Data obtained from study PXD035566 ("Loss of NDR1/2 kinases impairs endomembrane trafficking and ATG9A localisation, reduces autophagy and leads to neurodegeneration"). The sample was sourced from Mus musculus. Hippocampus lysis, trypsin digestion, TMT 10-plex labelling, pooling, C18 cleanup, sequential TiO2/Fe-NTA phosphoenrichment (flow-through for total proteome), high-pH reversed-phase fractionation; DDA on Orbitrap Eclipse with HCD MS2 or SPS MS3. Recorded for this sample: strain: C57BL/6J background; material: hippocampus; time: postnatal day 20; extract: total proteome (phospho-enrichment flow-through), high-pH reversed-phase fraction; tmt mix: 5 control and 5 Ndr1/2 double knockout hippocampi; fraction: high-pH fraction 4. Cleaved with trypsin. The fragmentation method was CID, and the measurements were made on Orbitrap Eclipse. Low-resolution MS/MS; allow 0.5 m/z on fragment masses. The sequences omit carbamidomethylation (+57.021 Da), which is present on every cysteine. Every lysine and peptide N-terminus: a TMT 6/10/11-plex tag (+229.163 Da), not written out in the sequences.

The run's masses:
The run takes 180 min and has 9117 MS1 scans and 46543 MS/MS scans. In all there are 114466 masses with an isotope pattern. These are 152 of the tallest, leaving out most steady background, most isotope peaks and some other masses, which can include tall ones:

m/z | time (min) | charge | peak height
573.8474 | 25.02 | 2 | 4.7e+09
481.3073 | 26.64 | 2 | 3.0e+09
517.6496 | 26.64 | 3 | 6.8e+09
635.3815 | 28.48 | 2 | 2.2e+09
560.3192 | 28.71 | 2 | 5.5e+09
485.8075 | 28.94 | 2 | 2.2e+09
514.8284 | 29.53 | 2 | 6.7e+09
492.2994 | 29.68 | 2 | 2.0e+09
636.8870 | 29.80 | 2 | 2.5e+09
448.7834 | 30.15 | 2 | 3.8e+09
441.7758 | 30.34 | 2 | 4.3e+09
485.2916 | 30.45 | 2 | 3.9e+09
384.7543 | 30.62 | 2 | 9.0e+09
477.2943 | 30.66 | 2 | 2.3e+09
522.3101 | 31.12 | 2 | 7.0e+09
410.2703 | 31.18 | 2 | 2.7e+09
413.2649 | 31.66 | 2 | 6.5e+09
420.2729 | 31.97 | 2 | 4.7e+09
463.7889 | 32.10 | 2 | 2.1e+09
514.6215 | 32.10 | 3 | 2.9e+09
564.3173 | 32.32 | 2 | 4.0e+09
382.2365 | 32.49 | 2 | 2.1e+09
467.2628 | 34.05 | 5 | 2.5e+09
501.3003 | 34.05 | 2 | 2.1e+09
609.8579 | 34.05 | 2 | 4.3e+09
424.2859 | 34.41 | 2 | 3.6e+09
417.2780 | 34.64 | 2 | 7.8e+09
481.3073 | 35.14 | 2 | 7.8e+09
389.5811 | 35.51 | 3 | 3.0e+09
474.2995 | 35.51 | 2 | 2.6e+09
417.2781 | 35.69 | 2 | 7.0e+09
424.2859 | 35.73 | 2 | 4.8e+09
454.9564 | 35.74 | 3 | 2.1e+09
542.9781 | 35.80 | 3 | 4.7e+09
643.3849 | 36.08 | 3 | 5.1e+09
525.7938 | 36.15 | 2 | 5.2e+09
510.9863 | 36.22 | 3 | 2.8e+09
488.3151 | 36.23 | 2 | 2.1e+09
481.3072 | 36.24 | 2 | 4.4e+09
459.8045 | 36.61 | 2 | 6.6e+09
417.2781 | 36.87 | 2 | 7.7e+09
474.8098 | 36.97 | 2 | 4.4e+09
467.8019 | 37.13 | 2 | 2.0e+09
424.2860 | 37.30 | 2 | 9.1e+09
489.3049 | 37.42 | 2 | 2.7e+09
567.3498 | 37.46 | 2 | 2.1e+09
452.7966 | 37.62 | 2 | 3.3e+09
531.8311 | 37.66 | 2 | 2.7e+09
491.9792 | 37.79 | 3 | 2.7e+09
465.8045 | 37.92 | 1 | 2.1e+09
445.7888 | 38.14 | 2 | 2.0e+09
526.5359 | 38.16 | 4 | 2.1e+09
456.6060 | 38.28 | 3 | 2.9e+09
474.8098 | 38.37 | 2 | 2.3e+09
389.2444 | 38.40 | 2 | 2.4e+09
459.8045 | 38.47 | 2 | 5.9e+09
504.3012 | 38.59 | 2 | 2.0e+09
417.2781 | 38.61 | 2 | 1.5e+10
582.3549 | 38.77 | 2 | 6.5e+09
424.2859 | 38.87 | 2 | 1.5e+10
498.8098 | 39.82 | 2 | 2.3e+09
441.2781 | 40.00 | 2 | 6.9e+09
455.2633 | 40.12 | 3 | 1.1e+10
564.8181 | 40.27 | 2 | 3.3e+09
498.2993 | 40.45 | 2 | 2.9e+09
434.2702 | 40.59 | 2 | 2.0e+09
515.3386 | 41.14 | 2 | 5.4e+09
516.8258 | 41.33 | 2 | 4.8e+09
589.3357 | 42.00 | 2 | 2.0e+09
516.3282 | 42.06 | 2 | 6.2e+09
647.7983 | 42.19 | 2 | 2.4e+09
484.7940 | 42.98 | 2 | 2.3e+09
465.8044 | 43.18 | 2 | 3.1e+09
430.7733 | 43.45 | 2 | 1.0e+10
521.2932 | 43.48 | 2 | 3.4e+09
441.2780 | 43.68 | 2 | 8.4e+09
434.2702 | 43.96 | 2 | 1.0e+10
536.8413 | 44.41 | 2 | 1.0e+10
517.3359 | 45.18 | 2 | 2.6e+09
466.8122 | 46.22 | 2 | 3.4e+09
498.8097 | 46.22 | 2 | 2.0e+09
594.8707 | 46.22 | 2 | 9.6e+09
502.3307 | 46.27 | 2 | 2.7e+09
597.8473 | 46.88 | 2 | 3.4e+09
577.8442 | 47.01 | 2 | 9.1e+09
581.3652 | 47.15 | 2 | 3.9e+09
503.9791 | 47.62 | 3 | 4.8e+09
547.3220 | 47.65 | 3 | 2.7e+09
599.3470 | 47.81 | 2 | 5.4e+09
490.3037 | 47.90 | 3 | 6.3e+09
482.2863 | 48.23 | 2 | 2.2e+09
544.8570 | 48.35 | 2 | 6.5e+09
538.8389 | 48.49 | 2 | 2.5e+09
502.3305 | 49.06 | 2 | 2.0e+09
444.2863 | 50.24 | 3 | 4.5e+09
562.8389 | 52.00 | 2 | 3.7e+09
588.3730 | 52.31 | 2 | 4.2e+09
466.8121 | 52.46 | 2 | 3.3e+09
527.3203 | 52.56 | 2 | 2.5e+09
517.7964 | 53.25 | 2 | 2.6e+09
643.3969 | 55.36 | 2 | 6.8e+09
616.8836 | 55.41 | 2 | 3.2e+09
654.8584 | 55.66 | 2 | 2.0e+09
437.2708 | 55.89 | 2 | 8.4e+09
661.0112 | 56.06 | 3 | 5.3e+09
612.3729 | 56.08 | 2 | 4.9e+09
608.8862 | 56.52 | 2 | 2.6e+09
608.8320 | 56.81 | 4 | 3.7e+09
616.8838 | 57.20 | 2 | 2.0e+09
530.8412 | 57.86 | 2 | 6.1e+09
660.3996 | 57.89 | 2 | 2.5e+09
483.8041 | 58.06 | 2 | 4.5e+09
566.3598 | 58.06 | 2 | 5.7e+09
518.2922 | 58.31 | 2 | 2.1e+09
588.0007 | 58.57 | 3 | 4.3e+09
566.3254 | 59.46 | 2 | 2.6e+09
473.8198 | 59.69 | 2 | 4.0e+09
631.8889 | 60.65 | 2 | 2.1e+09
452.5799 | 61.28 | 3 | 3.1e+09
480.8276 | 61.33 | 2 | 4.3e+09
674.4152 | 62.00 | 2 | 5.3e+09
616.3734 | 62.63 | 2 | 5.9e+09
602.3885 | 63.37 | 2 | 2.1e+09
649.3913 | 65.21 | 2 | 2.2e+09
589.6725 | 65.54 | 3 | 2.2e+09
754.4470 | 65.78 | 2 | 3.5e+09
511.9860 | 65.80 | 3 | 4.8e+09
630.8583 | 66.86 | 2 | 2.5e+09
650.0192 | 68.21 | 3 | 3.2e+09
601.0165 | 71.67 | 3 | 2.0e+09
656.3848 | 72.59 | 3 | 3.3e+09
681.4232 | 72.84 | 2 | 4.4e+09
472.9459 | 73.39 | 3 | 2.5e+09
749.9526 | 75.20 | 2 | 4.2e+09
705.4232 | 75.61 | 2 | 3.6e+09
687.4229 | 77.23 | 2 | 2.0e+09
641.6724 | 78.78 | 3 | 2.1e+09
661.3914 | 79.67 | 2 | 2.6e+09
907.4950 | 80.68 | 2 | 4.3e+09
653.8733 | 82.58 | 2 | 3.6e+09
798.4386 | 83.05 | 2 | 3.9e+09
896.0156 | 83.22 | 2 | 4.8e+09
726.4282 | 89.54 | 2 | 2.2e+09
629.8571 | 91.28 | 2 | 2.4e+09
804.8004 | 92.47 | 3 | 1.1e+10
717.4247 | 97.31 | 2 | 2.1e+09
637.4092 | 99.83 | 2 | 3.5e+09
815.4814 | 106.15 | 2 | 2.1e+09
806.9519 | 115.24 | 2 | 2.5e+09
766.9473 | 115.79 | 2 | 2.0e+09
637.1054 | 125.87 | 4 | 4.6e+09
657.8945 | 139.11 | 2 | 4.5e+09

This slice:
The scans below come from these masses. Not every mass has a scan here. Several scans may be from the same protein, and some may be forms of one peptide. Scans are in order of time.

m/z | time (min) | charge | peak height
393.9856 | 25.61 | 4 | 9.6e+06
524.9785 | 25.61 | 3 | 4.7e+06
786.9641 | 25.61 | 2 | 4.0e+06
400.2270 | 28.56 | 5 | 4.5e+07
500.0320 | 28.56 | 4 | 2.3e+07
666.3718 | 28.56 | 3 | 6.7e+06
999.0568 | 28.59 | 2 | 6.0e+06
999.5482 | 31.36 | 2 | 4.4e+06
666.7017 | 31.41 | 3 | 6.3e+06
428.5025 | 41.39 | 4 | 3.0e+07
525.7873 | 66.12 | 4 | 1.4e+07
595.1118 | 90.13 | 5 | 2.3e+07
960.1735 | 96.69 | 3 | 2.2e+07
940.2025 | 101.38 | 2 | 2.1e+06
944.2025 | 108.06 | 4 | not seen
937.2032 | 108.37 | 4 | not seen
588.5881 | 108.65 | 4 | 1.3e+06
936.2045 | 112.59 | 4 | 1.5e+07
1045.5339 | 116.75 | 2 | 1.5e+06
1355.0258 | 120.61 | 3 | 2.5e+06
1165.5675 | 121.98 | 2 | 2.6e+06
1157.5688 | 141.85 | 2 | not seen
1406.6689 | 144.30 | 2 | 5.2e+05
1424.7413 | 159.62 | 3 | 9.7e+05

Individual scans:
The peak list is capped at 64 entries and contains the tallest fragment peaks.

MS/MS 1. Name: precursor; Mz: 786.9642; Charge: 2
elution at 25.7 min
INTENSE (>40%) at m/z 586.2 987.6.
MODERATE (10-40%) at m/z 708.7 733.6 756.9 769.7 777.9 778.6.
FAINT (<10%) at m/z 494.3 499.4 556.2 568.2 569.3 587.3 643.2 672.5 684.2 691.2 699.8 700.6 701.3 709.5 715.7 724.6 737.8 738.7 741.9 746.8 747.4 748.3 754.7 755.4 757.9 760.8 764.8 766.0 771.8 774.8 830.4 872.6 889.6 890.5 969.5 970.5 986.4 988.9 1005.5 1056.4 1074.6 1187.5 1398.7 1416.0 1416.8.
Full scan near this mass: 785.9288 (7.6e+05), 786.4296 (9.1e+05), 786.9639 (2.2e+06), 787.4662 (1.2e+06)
Candidate: RKEDSPNLR
Assignment confidence: 99%
Alternative assignments: none in contention
From: Glutathione S-transferase omega-1 (Gsto1, O09131)
Identified fragments: b(4)++ (494.3), y(4) (499.4), y(5)-H2O (568.2), y(5) (586.2), y(5) isotope (587.3), y(6) (701.3), p-H2O++ (777.9), b(3) (872.6), b(4)-NH3 (970.5), b(4) (987.6), b(5) (1074.6), y(8) (1187.5), b(8) (1398.7)

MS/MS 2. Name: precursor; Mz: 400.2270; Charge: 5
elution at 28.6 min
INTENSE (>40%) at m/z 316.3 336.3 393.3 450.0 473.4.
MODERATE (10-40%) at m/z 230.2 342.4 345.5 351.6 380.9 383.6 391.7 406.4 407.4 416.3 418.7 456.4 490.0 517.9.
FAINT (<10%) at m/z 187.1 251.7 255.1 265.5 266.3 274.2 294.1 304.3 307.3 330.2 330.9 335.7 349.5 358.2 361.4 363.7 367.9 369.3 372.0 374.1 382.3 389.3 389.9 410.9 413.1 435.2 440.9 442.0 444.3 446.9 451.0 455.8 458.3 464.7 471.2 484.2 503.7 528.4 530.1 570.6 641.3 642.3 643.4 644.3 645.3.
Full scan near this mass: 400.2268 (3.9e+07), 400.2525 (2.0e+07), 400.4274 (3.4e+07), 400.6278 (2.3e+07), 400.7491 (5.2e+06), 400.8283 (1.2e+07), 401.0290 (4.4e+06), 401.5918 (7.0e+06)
Candidate: YHTINGHNAEVRK
Assignment confidence: 95%
Alternative assignments: none in contention
From: Heterogeneous nuclear ribonucleoproteins A2/B1 (Hnrnpa2b1, O88569)
Identified fragments: b(7)+++ (351.6), y(4)++ or y(8)+++ (380.9), b(1) (393.3), y(5)++ (416.3), y(9)+++ (418.7), b(10)+++ or y(10)+++ (456.4), y(6)++ (473.4), b(7)-H2O++ (517.9)

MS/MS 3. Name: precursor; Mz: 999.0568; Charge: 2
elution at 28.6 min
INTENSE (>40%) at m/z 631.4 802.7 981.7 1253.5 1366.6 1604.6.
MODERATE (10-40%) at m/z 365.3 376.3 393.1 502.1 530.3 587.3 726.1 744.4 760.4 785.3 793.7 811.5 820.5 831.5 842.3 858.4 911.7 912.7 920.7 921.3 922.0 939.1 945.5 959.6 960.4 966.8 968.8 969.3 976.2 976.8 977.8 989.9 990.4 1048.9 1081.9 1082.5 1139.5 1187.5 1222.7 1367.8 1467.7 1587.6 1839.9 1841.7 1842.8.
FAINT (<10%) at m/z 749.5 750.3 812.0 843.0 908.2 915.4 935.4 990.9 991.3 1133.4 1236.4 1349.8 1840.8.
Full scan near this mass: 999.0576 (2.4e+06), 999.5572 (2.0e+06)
Candidate: YHTINGHNAEVRK
Assignment confidence: 99%
Alternative assignments: none in contention
From: Heterogeneous nuclear ribonucleoproteins A2/B1 (Hnrnpa2b1, O88569)
Identified fragments: y(1) (376.3), b(1) (393.1), a(2) (502.1), b(2) (530.3), y(3) (631.4), b(4) (744.4), y(4) (760.4), y(12)++ (802.7), b(12)++ (811.5), y(5) (831.5), b(5) (858.4), b(6) (915.4), y(6) (945.5), p-H2O++ (989.9), y(7) (1082.5), y(8) (1139.5), y(9) (1253.5), y(10) (1366.6), y(10) isotope (1367.8), y(11) (1467.7), y(12) (1604.6)

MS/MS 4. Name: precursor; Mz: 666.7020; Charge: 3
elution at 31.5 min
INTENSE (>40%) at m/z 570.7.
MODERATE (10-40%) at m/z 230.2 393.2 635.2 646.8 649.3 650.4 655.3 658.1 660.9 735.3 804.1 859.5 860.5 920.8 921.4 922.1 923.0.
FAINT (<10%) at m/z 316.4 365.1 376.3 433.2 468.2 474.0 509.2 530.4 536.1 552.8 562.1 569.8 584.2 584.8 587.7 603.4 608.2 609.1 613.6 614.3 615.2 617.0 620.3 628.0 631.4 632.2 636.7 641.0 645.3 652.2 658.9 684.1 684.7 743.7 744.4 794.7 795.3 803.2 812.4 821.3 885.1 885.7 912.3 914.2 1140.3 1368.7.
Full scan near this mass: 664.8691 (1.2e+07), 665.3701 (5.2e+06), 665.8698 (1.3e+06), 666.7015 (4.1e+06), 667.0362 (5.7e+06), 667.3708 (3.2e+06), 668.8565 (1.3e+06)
Compared with scan 3, the neutral mass is about 0.99 Da heavier. Shared peaks include scan 3's b(1), b(2), b(4) and y(1).
Candidate: YHTIN[Deamidated]GHNAEVRK
Assignment confidence: 90%
Alternative assignments: YHTINGHN[Deamidated]AEVRK (confidence 5%)
The fragments leave the site open.
From: Heterogeneous nuclear ribonucleoproteins A2/B1 (Hnrnpa2b1, O88569)
Identified fragments (top candidate): b(3)++ or y(3)++ (316.4), y(1) (376.3), b(1) (393.2), b(2) (530.4), y(8)++ (570.7), a(3) (603.4), y(9)++ (628.0), y(3) or b(3) (631.4), p-H2O+++ (660.9), y(11)++ (735.3), b(4) (744.4), b(12)-H2O++ or y(12)++ (803.2), b(5) (859.5), b(5) isotope (860.5)

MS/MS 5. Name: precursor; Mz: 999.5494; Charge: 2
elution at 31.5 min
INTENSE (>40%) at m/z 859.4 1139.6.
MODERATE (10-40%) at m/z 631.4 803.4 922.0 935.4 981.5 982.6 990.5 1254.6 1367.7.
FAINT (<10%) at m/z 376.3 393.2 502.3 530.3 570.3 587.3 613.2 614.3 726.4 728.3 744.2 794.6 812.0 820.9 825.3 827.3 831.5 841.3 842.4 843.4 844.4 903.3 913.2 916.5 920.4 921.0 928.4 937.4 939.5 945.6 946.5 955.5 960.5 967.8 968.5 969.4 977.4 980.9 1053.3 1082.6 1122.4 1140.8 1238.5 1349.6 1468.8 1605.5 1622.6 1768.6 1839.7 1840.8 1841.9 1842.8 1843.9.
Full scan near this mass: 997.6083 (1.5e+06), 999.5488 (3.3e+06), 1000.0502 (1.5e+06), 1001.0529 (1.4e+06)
Same neutral mass as scan 4, at another charge and at about the same time. Recurring here: scan 4's b(1), b(2), b(5), y(1) and y(8)++.
Candidate: YHTIN[Deamidated]GHNAEVRK
Assignment confidence: 99%
Alternative assignments: none in contention
From: Heterogeneous nuclear ribonucleoproteins A2/B1 (Hnrnpa2b1, O88569)
Identified fragments: y(1) (376.3), b(1) (393.2), a(2) (502.3), b(2) (530.3), y(8)++ (570.3), b(3)-H2O (613.2), y(3) (631.4), b(4)-H2O (726.4), y(12)++ (803.4), y(5) (831.5), b(5)-H2O (841.3), b(5) (859.4), b(6) (916.5), y(6)-NH3 (928.4), y(6) (945.6), y(6) isotope (946.5), p-H2O++ (990.5), y(7) (1082.6), y(8) (1139.6), b(9) (1238.5), y(9) (1254.6), y(10) (1367.7), y(11) (1468.8), b(12) (1622.6)

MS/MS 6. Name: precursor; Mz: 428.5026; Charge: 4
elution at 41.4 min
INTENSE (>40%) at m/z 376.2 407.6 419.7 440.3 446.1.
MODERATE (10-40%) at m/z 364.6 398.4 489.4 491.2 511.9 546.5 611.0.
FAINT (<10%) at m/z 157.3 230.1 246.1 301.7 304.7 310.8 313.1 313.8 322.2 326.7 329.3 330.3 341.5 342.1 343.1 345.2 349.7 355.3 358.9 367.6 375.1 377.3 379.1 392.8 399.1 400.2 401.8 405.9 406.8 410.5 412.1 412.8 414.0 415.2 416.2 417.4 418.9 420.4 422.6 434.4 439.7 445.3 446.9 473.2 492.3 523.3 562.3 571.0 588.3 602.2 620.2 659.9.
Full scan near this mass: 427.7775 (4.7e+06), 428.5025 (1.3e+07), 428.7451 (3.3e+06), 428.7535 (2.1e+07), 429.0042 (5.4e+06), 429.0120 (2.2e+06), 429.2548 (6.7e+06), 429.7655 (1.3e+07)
Candidate: FLLLPDM[Oxidation]M[Oxidation]IK
Assignment confidence: 50%
Alternative assignments: none in contention
From: Lipase member M (Lipm, Q8K2A6), if the peptide is right
Identified fragments: y(1) (376.2), b(5)-H2O++ (398.4), b(5)++ (407.6), y(2) (489.4)

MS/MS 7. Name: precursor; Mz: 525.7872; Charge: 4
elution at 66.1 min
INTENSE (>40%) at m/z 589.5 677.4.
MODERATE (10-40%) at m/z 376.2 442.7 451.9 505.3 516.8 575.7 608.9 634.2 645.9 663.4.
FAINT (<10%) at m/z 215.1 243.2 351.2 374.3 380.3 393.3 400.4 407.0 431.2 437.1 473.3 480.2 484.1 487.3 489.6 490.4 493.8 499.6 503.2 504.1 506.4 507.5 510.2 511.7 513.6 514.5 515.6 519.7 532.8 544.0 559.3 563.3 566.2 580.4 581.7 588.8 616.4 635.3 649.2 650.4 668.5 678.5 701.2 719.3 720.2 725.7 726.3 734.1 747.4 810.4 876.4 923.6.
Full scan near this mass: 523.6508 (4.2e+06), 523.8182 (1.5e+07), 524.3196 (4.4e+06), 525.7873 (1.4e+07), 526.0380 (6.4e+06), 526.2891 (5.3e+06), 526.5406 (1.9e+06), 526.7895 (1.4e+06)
Candidate: GIYSCIHGVHIEEK
Assignment confidence: 99%
Alternative assignments: none in contention
From: Glutamate receptor ionotropic, NMDA 2A (Grin2a, P35436)
Identified fragments: y(4)++ (374.3), y(1) (376.2), y(8)+++ (393.3), b(2) (400.4), y(5)++ (442.7), b(10)+++ (451.9), y(2)-H2O (487.3), b(11)+++ (489.6), y(2) (505.3), y(2) isotope (506.4), b(8)++ (559.3), b(3) (563.3), b(13)+++ (575.7), y(8)++ (589.5), b(9)++ (608.9), y(3) (634.2), y(3) isotope (635.3), y(9)++ (645.9), b(4) (650.4), b(10)++ (677.4), y(4) (747.4), b(5) (810.4), b(6) (923.6)

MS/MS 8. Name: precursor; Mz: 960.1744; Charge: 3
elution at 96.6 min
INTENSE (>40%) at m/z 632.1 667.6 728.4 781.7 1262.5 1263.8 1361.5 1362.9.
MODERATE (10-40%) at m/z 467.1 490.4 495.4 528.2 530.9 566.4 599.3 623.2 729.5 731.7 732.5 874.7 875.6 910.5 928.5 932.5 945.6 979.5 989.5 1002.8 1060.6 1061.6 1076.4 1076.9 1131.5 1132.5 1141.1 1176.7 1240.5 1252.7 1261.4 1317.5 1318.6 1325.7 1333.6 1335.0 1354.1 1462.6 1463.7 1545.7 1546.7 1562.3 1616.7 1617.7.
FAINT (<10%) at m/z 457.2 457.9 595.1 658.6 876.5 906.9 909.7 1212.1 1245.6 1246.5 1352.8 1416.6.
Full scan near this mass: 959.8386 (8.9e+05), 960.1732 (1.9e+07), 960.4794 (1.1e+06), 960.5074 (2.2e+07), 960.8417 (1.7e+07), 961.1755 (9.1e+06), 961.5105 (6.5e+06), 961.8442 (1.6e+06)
Candidate: GLGAAEFGGAAGEVEAPGETFAQRK
Assignment confidence: 99%
Alternative assignments: none in contention
From: Polymerase (RNA) II (DNA directed) polypeptide M (Polr2m, A0A3B2WBC6)
Identified fragments: b(3) (457.2), b(8)-H2O++ (457.9), y(6)++ (490.4), b(4) (528.2), b(12)++ (595.1), b(5) (599.3), y(9)++ (632.1), y(10)++ (667.6), b(6) (728.4), b(6) isotope (729.5), y(12)++ (781.7), y(14)++ (874.7), b(7) (875.6), b(7) isotope (876.5), b(8) (932.5), y(16)++ (945.6), y(6) (979.5), b(9) (989.5), y(18)++ (1002.8), b(10) (1060.6), b(10) isotope (1061.6), y(19)++ (1076.4), b(11) (1131.5), b(11) isotope (1132.5), y(20)++ (1141.1), y(22)++ (1212.1), y(23)++ (1240.5), y(9)-NH3 (1245.6), y(9)-NH3 isotope (1246.5), y(9) (1262.5), b(13) (1317.5), b(13) isotope (1318.6), y(10) (1333.6), b(14) (1416.6), y(11) (1462.6), y(11) isotope (1463.7), b(15) (1545.7), b(15) isotope (1546.7), b(16) (1616.7), b(16) isotope (1617.7)

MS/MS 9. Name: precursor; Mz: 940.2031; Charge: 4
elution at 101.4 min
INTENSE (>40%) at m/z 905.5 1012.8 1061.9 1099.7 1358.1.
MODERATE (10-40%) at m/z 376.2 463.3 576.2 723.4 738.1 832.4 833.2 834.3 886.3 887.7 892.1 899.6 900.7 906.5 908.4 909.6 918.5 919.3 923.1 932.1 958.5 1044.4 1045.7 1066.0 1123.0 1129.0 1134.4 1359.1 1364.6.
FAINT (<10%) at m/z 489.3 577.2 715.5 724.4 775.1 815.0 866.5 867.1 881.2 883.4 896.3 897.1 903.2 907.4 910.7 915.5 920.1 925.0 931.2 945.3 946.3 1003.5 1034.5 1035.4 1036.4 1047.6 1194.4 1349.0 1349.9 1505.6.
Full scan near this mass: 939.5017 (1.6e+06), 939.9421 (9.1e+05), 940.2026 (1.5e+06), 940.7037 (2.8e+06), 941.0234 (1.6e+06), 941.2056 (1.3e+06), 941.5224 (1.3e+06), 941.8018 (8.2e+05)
Candidate: CQQEGLVPEGSADEERDHW[Oxidation]QQFYFLSK
Assignment confidence: 25%
Alternative assignments: CQQEGLVP[Oxidation]EGSADEERDHWQQFYFLSK (confidence 5%)
The fragments leave the site open.
From: F-box only protein 2 (Fbxo2, Q80UW2), if the peptide is right
Identified fragments (top candidate): y(1) (376.2), y(2) (463.3), y(3) (576.2), y(4) (723.4), y(4) isotope (724.4), b(4) (775.1), y(10)++ (815.0), b(5) (832.4), b(5) isotope (833.2), b(20)+++ (866.5), y(5) (886.3), y(20)+++ (905.5), b(6) (945.3), b(23)+++ (1012.8), b(7) (1044.4), b(24)+++ (1061.9), b(18)++ (1134.4), y(20)++ (1358.1)

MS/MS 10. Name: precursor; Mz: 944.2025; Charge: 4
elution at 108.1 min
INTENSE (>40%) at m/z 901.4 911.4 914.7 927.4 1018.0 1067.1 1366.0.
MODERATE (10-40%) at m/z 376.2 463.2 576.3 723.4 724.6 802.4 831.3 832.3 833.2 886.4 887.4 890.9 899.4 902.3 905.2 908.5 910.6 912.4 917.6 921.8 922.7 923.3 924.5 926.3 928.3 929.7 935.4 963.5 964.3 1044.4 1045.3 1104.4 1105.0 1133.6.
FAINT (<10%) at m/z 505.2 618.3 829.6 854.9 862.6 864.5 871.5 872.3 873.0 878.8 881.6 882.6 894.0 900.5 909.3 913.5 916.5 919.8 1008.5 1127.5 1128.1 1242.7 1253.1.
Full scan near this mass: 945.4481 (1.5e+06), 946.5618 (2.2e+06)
Candidate: CQQEGLVPEGSADEERDHW[Dioxidation]QQFYFLSK
Assignment confidence: 75%
Alternative assignments: none in contention
From: F-box only protein 2 (Fbxo2, Q80UW2), if the peptide is right
Identified fragments: y(1) (376.2), y(2) (463.2), y(3) (576.3), a(3) (618.3), y(4) (723.4), y(4) isotope (724.6), b(5) (832.3), b(5) isotope (833.2), y(5) (886.4), y(5) isotope (887.4), y(20)+++ (910.6), b(21)+++ (914.7), b(6)-H2O (927.4), b(6)-H2O isotope (928.3), b(22)+++ (963.5), b(16)++ (1008.5), b(23)+++ (1018.0), b(7) (1044.4), b(7) isotope (1045.3), b(24)+++ (1067.1), y(20)++ (1366.0)

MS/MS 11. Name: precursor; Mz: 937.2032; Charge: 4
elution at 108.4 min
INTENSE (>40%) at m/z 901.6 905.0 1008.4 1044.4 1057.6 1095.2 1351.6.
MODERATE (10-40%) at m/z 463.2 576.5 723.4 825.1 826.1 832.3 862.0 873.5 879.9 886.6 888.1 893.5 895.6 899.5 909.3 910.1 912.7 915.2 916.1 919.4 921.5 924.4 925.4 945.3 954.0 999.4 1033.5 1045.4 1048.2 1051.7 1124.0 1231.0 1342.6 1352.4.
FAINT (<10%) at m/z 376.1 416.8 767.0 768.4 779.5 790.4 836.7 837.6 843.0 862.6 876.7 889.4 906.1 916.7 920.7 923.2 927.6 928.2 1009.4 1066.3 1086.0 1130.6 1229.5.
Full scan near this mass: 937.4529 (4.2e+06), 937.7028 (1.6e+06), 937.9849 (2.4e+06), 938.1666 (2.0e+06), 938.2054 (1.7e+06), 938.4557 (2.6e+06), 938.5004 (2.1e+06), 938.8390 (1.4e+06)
Candidate: CQQEGLVPEGSADEERDHW[Trp->Kynurenin]QQFYFLSK
Assignment confidence: 75%
Alternative assignments: none in contention
From: F-box only protein 2 (Fbxo2, Q80UW2), if the peptide is right
Identified fragments: y(1) (376.1), b(5)++ (416.8), y(2) (463.2), y(4) (723.4), b(5) (832.3), b(20)+++ (862.6), y(5) (886.6), y(20)+++ (901.6), b(21)+++ (905.0), b(15)-H2O++ (920.7), b(6) (945.3), b(22)+++ (954.0), b(16)++ or b(23)+++ (1008.4), y(6) (1033.5), b(7) (1044.4), b(7) isotope (1045.4), b(24)+++ (1057.6), b(25)+++ (1095.2), y(18)-H2O++ or b(19)++ (1229.5), y(20)-H2O++ (1342.6), y(20)++ (1351.6)

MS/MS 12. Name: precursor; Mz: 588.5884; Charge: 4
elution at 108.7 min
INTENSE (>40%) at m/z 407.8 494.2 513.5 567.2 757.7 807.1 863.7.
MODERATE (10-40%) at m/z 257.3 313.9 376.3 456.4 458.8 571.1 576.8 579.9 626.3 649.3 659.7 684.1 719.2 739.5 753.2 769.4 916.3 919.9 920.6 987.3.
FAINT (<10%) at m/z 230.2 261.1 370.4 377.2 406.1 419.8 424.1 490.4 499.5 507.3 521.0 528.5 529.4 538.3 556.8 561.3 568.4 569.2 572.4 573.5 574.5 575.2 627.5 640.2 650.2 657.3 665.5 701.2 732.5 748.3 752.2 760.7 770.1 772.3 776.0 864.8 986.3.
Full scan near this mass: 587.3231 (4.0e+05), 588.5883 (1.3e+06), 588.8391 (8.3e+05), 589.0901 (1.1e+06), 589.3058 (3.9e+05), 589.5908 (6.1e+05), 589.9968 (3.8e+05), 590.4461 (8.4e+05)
Candidate: RSPEDLEQISEVLIHK
Assignment confidence: 99%
Alternative assignments: none in contention
From: VPS10 domain-containing receptor SorCS1 (Sorcs1, Q9JLC4)
Identified fragments: y(2)++ (257.3), y(3)++ (313.9), y(4)++ (370.4), y(1) (376.3), y(1) isotope (377.2), b(5)++ (407.8), y(5)++ (419.8), y(2) (513.5), y(3) (626.3), y(3) isotope (627.5), b(9)++ (649.3), b(15)+++ (659.7), b(10)-H2O++ (684.1), y(4) (739.5), b(11)++ (757.7), y(11)++ (769.4), b(12)++ (807.1), b(13)++ (863.7), b(14)++ (919.9)

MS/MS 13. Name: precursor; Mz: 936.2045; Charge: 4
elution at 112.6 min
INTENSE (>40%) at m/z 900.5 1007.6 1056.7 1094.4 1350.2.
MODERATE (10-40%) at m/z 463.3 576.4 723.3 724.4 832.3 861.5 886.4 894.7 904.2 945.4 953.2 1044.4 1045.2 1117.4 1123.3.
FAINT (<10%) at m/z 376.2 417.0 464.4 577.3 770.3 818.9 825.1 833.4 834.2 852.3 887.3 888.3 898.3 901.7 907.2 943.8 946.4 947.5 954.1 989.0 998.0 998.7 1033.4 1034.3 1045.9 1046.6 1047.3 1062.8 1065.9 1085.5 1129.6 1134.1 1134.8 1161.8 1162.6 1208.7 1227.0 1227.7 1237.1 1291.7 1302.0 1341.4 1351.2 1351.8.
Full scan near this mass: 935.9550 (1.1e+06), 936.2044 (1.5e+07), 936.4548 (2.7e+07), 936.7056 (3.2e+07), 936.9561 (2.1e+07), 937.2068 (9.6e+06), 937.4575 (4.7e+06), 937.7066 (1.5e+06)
Candidate: CQQEGLVPEGSADEERDHWQQFYFLSK
Assignment confidence: 99%
Alternative assignments: none in contention
From: F-box only protein 2 (Fbxo2, Q80UW2)
Identified fragments: y(1) (376.2), y(2) (463.3), y(2) isotope (464.4), y(3) (576.4), y(3) isotope (577.3), y(4) (723.3), y(4) isotope (724.4), b(5) (832.3), b(5) isotope (833.4), y(5) (886.4), y(5) isotope (887.3), y(20)+++ (900.5), b(21)+++ (904.2), b(6) (945.4), b(6) isotope (946.4), y(13)-H2O++ (998.0), y(6) (1033.4), b(7) (1044.4), b(18)++ (1134.1), y(7) (1161.8), b(19)++ (1227.0)

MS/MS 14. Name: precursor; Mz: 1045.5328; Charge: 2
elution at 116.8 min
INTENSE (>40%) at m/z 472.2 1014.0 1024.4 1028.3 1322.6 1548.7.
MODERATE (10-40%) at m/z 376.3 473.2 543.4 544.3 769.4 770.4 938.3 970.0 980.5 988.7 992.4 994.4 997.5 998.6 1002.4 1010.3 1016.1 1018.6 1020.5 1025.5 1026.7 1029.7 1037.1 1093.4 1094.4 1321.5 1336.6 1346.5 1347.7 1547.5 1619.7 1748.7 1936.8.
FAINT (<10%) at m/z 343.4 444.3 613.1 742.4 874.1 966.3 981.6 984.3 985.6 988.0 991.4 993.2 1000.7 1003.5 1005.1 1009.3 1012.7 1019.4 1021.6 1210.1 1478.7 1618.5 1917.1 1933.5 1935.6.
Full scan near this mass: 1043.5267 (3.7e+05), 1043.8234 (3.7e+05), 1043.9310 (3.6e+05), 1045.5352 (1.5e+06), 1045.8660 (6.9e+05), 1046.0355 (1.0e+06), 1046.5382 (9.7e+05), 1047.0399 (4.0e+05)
Candidate: LEAPEPMPSYAQMLQR
Assignment confidence: 90%
Alternative assignments: none in contention
From: Ceramide synthase 1 (Cers1, P27545)
Identified fragments: b(1) (343.4), a(2) (444.3), b(2) (472.2), b(2) isotope (473.2), b(3) (543.4), b(3) isotope (544.3), b(5) (769.4), b(5) isotope (770.4), b(7) (997.5), b(7) isotope (998.6), y(9) (1093.4), b(8) (1094.4), y(11) (1321.5), y(13) (1547.5), y(14) (1618.5)

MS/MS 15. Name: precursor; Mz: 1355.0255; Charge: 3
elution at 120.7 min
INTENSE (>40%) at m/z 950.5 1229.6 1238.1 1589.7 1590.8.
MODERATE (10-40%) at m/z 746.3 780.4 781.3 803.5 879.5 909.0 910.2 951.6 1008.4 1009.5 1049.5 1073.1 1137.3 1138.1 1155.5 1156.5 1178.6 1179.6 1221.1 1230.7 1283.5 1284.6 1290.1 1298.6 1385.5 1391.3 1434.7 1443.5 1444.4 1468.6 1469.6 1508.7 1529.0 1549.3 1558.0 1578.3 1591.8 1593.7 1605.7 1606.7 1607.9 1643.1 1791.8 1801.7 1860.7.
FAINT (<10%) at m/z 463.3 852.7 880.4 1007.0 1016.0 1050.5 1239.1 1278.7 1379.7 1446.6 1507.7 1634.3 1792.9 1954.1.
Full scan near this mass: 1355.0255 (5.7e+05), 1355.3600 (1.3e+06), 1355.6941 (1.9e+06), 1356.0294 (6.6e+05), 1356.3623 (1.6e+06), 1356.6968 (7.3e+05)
Candidate: DSLSNYVFQGQHPLTLNESNPNTVEVAVSTESK
Assignment confidence: 99%
Alternative assignments: none in contention
From: Glutamate receptor ionotropic, NMDA 2A (Grin2a, P35436)
Identified fragments: y(2) (463.3), b(5) (746.3), y(5) (780.4), y(5) isotope (781.3), b(12)++ (803.5), y(6) (879.5), y(6) isotope (880.4), y(7) (950.5), y(7) isotope (951.6), b(7) (1008.4), b(7) isotope (1009.5), b(16)++ (1016.0), y(8) (1049.5), y(8) isotope (1050.5), b(18)++ (1137.3), b(8) (1155.5), y(9) (1178.6), y(9) isotope (1179.6), y(21)++ (1229.6), b(20)++ (1238.1), b(9) (1283.5), b(9) isotope (1284.6), y(22)++ (1298.6), b(24)++ (1443.5), b(11) (1468.6), b(25)++ (1507.7), y(27)++ (1578.3), y(13) (1589.7), b(12) (1605.7), b(31)-H2O++ (1791.8)

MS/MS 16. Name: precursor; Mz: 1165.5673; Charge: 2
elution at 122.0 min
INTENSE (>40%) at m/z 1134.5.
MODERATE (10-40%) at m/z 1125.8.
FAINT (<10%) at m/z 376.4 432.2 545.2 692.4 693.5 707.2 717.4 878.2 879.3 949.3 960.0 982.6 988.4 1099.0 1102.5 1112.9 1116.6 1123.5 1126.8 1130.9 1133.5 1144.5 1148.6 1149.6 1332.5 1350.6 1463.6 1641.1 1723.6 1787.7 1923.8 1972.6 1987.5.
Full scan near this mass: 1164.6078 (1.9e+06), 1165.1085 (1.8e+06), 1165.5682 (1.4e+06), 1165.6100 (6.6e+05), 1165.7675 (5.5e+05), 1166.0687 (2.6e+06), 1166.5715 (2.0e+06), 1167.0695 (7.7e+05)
Candidate: DSIFGENM[Oxidation]NELQTFVANR
Assignment confidence: 90%
Alternative assignments: none in contention
From: Glutamate receptor ionotropic, NMDA 2A (Grin2a, P35436)
Identified fragments: b(3) (545.2)

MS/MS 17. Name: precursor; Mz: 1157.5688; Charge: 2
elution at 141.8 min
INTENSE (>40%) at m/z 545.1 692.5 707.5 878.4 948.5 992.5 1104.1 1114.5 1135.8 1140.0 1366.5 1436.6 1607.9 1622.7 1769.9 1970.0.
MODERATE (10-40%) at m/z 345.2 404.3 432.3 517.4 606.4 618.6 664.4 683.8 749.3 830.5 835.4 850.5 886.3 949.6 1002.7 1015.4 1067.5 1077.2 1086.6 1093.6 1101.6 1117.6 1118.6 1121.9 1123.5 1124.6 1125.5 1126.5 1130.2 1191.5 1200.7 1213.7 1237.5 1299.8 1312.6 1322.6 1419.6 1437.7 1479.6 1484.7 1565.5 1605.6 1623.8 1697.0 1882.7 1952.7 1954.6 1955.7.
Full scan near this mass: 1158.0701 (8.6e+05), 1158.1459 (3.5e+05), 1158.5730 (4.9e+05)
Candidate: DSIFGENMNELQTFVANR
Assignment confidence: 99%
Alternative assignments: none in contention
From: Glutamate receptor ionotropic, NMDA 2A (Grin2a, P35436)
Identified fragments: b(1) (345.2), a(2) (404.3), b(2) (432.3), a(3) (517.4), b(3) (545.1), y(5) (606.4), a(4) (664.4), b(4) (692.5), y(6) (707.5), b(5) (749.3), y(7) (835.4), a(6) (850.5), b(6) (878.4), y(8) (948.5), y(8) isotope (949.6), b(7) (992.5), b(8) (1123.5), b(8) isotope (1124.6), y(10) (1191.5), b(9) (1237.5), y(11) (1322.6), b(10) (1366.5), y(12)-NH3 (1419.6), y(12) (1436.6), y(12) isotope (1437.7), b(11) (1479.6), y(13) (1565.5), y(14)-NH3 (1605.6), b(12) (1607.9), y(14) (1622.7), y(14) isotope (1623.8), y(15) (1769.9), y(16) (1882.7), y(17) (1970.0)

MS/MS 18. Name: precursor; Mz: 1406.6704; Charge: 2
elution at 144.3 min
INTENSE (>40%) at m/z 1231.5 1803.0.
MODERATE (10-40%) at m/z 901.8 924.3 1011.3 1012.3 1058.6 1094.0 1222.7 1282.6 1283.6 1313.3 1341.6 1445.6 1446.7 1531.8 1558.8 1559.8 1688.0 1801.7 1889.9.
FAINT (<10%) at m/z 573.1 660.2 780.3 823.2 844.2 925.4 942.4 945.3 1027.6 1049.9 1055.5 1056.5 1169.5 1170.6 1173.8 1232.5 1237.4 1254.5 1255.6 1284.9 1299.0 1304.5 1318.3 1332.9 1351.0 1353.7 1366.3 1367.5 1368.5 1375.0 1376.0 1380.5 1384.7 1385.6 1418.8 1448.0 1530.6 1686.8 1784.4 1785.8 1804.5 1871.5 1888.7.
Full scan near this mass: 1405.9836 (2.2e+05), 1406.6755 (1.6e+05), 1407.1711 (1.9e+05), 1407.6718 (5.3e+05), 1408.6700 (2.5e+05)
Candidate: TYREYLNLYLQDSPEACDYGL
Assignment confidence: 99%
Alternative assignments: none in contention
From: Glutathione S-transferase omega-1 (Gsto1, O09131)
Identified fragments: b(5)-H2O or y(8) (924.3), b(5) (942.4), y(9) (1011.3), y(9) isotope (1012.3), a(6) (1027.6), b(6) (1055.5), b(6) isotope (1056.5), b(7) (1169.5), b(7) isotope (1170.6), b(18)++ (1231.5), y(11)-NH3 (1237.4), b(8) (1282.6), y(12) (1367.5), y(12) isotope (1368.5), b(9) (1445.6), y(13) (1530.6), b(10) (1558.8), b(11) (1686.8), b(12) (1801.7)

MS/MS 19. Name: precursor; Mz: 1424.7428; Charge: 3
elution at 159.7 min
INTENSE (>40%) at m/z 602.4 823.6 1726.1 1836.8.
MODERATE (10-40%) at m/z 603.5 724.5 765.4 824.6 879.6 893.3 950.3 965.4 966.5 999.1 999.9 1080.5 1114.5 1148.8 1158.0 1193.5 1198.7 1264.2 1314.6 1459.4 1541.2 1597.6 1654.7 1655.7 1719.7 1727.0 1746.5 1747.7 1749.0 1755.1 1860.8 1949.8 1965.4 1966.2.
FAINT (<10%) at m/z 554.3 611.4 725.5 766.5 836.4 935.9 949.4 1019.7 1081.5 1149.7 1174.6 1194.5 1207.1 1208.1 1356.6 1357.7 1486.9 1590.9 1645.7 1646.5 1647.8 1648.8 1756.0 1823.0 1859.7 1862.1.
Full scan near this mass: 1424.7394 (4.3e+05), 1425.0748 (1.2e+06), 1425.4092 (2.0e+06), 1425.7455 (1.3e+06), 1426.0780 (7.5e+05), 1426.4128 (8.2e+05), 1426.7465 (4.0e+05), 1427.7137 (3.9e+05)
Candidate: NPLGLVPVLENSQGHLVTESVITCEYLDEAYPEK
Assignment confidence: 99%
Alternative assignments: none in contention
From: Glutathione S-transferase omega-1 (Gsto1, O09131)
Identified fragments: b(3) (554.3), y(3) (602.4), y(3) isotope (603.5), b(4) (611.4), b(5) (724.5), b(5) isotope (725.5), y(4) (765.4), y(4) isotope (766.5), b(6) (823.6), b(6) isotope (824.6), y(5) (836.4), b(15)++ (893.3), y(6) (965.4), y(6) isotope (966.5), b(17)++ (999.1), b(8) (1019.7), y(7) (1080.5), y(7) isotope (1081.5), b(19)++ (1114.5), b(20)-H2O++ (1148.8), b(20)++ (1158.0), b(21)++ (1207.1), b(22)++ (1264.2), b(23)++ (1314.6), y(9) (1356.6), y(9) isotope (1357.7), b(13) (1590.9), y(11) (1645.7), y(11) isotope (1646.5), b(14) (1647.8), b(14) isotope (1648.8), b(28)++ (1654.7), y(33)++ (1965.4)

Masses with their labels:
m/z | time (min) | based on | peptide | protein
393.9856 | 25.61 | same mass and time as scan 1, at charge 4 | RKEDSPNLR | Gsto1
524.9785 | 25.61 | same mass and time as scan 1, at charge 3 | RKEDSPNLR | Gsto1
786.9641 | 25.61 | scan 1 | RKEDSPNLR | Gsto1
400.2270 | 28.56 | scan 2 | YHTINGHNAEVRK | Hnrnpa2b1
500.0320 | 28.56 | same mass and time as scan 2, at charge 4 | YHTINGHNAEVRK | Hnrnpa2b1
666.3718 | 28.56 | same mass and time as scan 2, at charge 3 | YHTINGHNAEVRK | Hnrnpa2b1
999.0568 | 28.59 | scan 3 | YHTINGHNAEVRK | Hnrnpa2b1
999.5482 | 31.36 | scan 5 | YHTIN[Deamidated]GHNAEVRK | Hnrnpa2b1
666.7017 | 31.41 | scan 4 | YHTIN[Deamidated]GHNAEVRK (site uncertain) | Hnrnpa2b1
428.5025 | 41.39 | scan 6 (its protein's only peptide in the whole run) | FLLLPDM[Oxidation]M[Oxidation]IK (only a guess) | Lipm, if the peptide is right (rests on one peptide)
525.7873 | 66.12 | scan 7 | GIYSCIHGVHIEEK | Grin2a
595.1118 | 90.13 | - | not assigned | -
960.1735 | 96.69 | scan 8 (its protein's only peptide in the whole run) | GLGAAEFGGAAGEVEAPGETFAQRK | Polr2m (rests on one peptide)
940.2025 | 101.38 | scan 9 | CQQEGLVPEGSADEERDHW[Oxidation]QQFYFLSK (only a guess) | Fbxo2, if the peptide is right
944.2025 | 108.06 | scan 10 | CQQEGLVPEGSADEERDHW[Dioxidation]QQFYFLSK (uncertain) | Fbxo2, if the peptide is right
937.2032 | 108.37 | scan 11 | CQQEGLVPEGSADEERDHW[Trp->Kynurenin]QQFYFLSK (uncertain) | Fbxo2, if the peptide is right
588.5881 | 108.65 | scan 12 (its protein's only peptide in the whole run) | RSPEDLEQISEVLIHK | Sorcs1 (rests on one peptide)
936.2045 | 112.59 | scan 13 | CQQEGLVPEGSADEERDHWQQFYFLSK | Fbxo2
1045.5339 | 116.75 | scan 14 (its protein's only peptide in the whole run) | LEAPEPMPSYAQMLQR | Cers1 (rests on one peptide)
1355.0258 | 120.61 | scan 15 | DSLSNYVFQGQHPLTLNESNPNTVEVAVSTESK | Grin2a
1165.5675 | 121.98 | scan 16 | DSIFGENM[Oxidation]NELQTFVANR | Grin2a
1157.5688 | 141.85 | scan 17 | DSIFGENMNELQTFVANR | Grin2a
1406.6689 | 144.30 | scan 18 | TYREYLNLYLQDSPEACDYGL | Gsto1
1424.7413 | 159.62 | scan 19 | NPLGLVPVLENSQGHLVTESVITCEYLDEAYPEK | Gsto1

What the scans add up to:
- Scans 1, 18 and 19: 3 peptides of Glutathione S-transferase omega-1 (Gsto1, O09131). These scans cover residues 67-100, 135-143 and 220-240 of its 240 residues.
- Scans 7, 15, 16 and 17: 3 peptides of Glutamate receptor ionotropic, NMDA 2A (Grin2a, P35436). These scans cover residues 866-879, 953-970 and 973-1005 of its 1464 residues.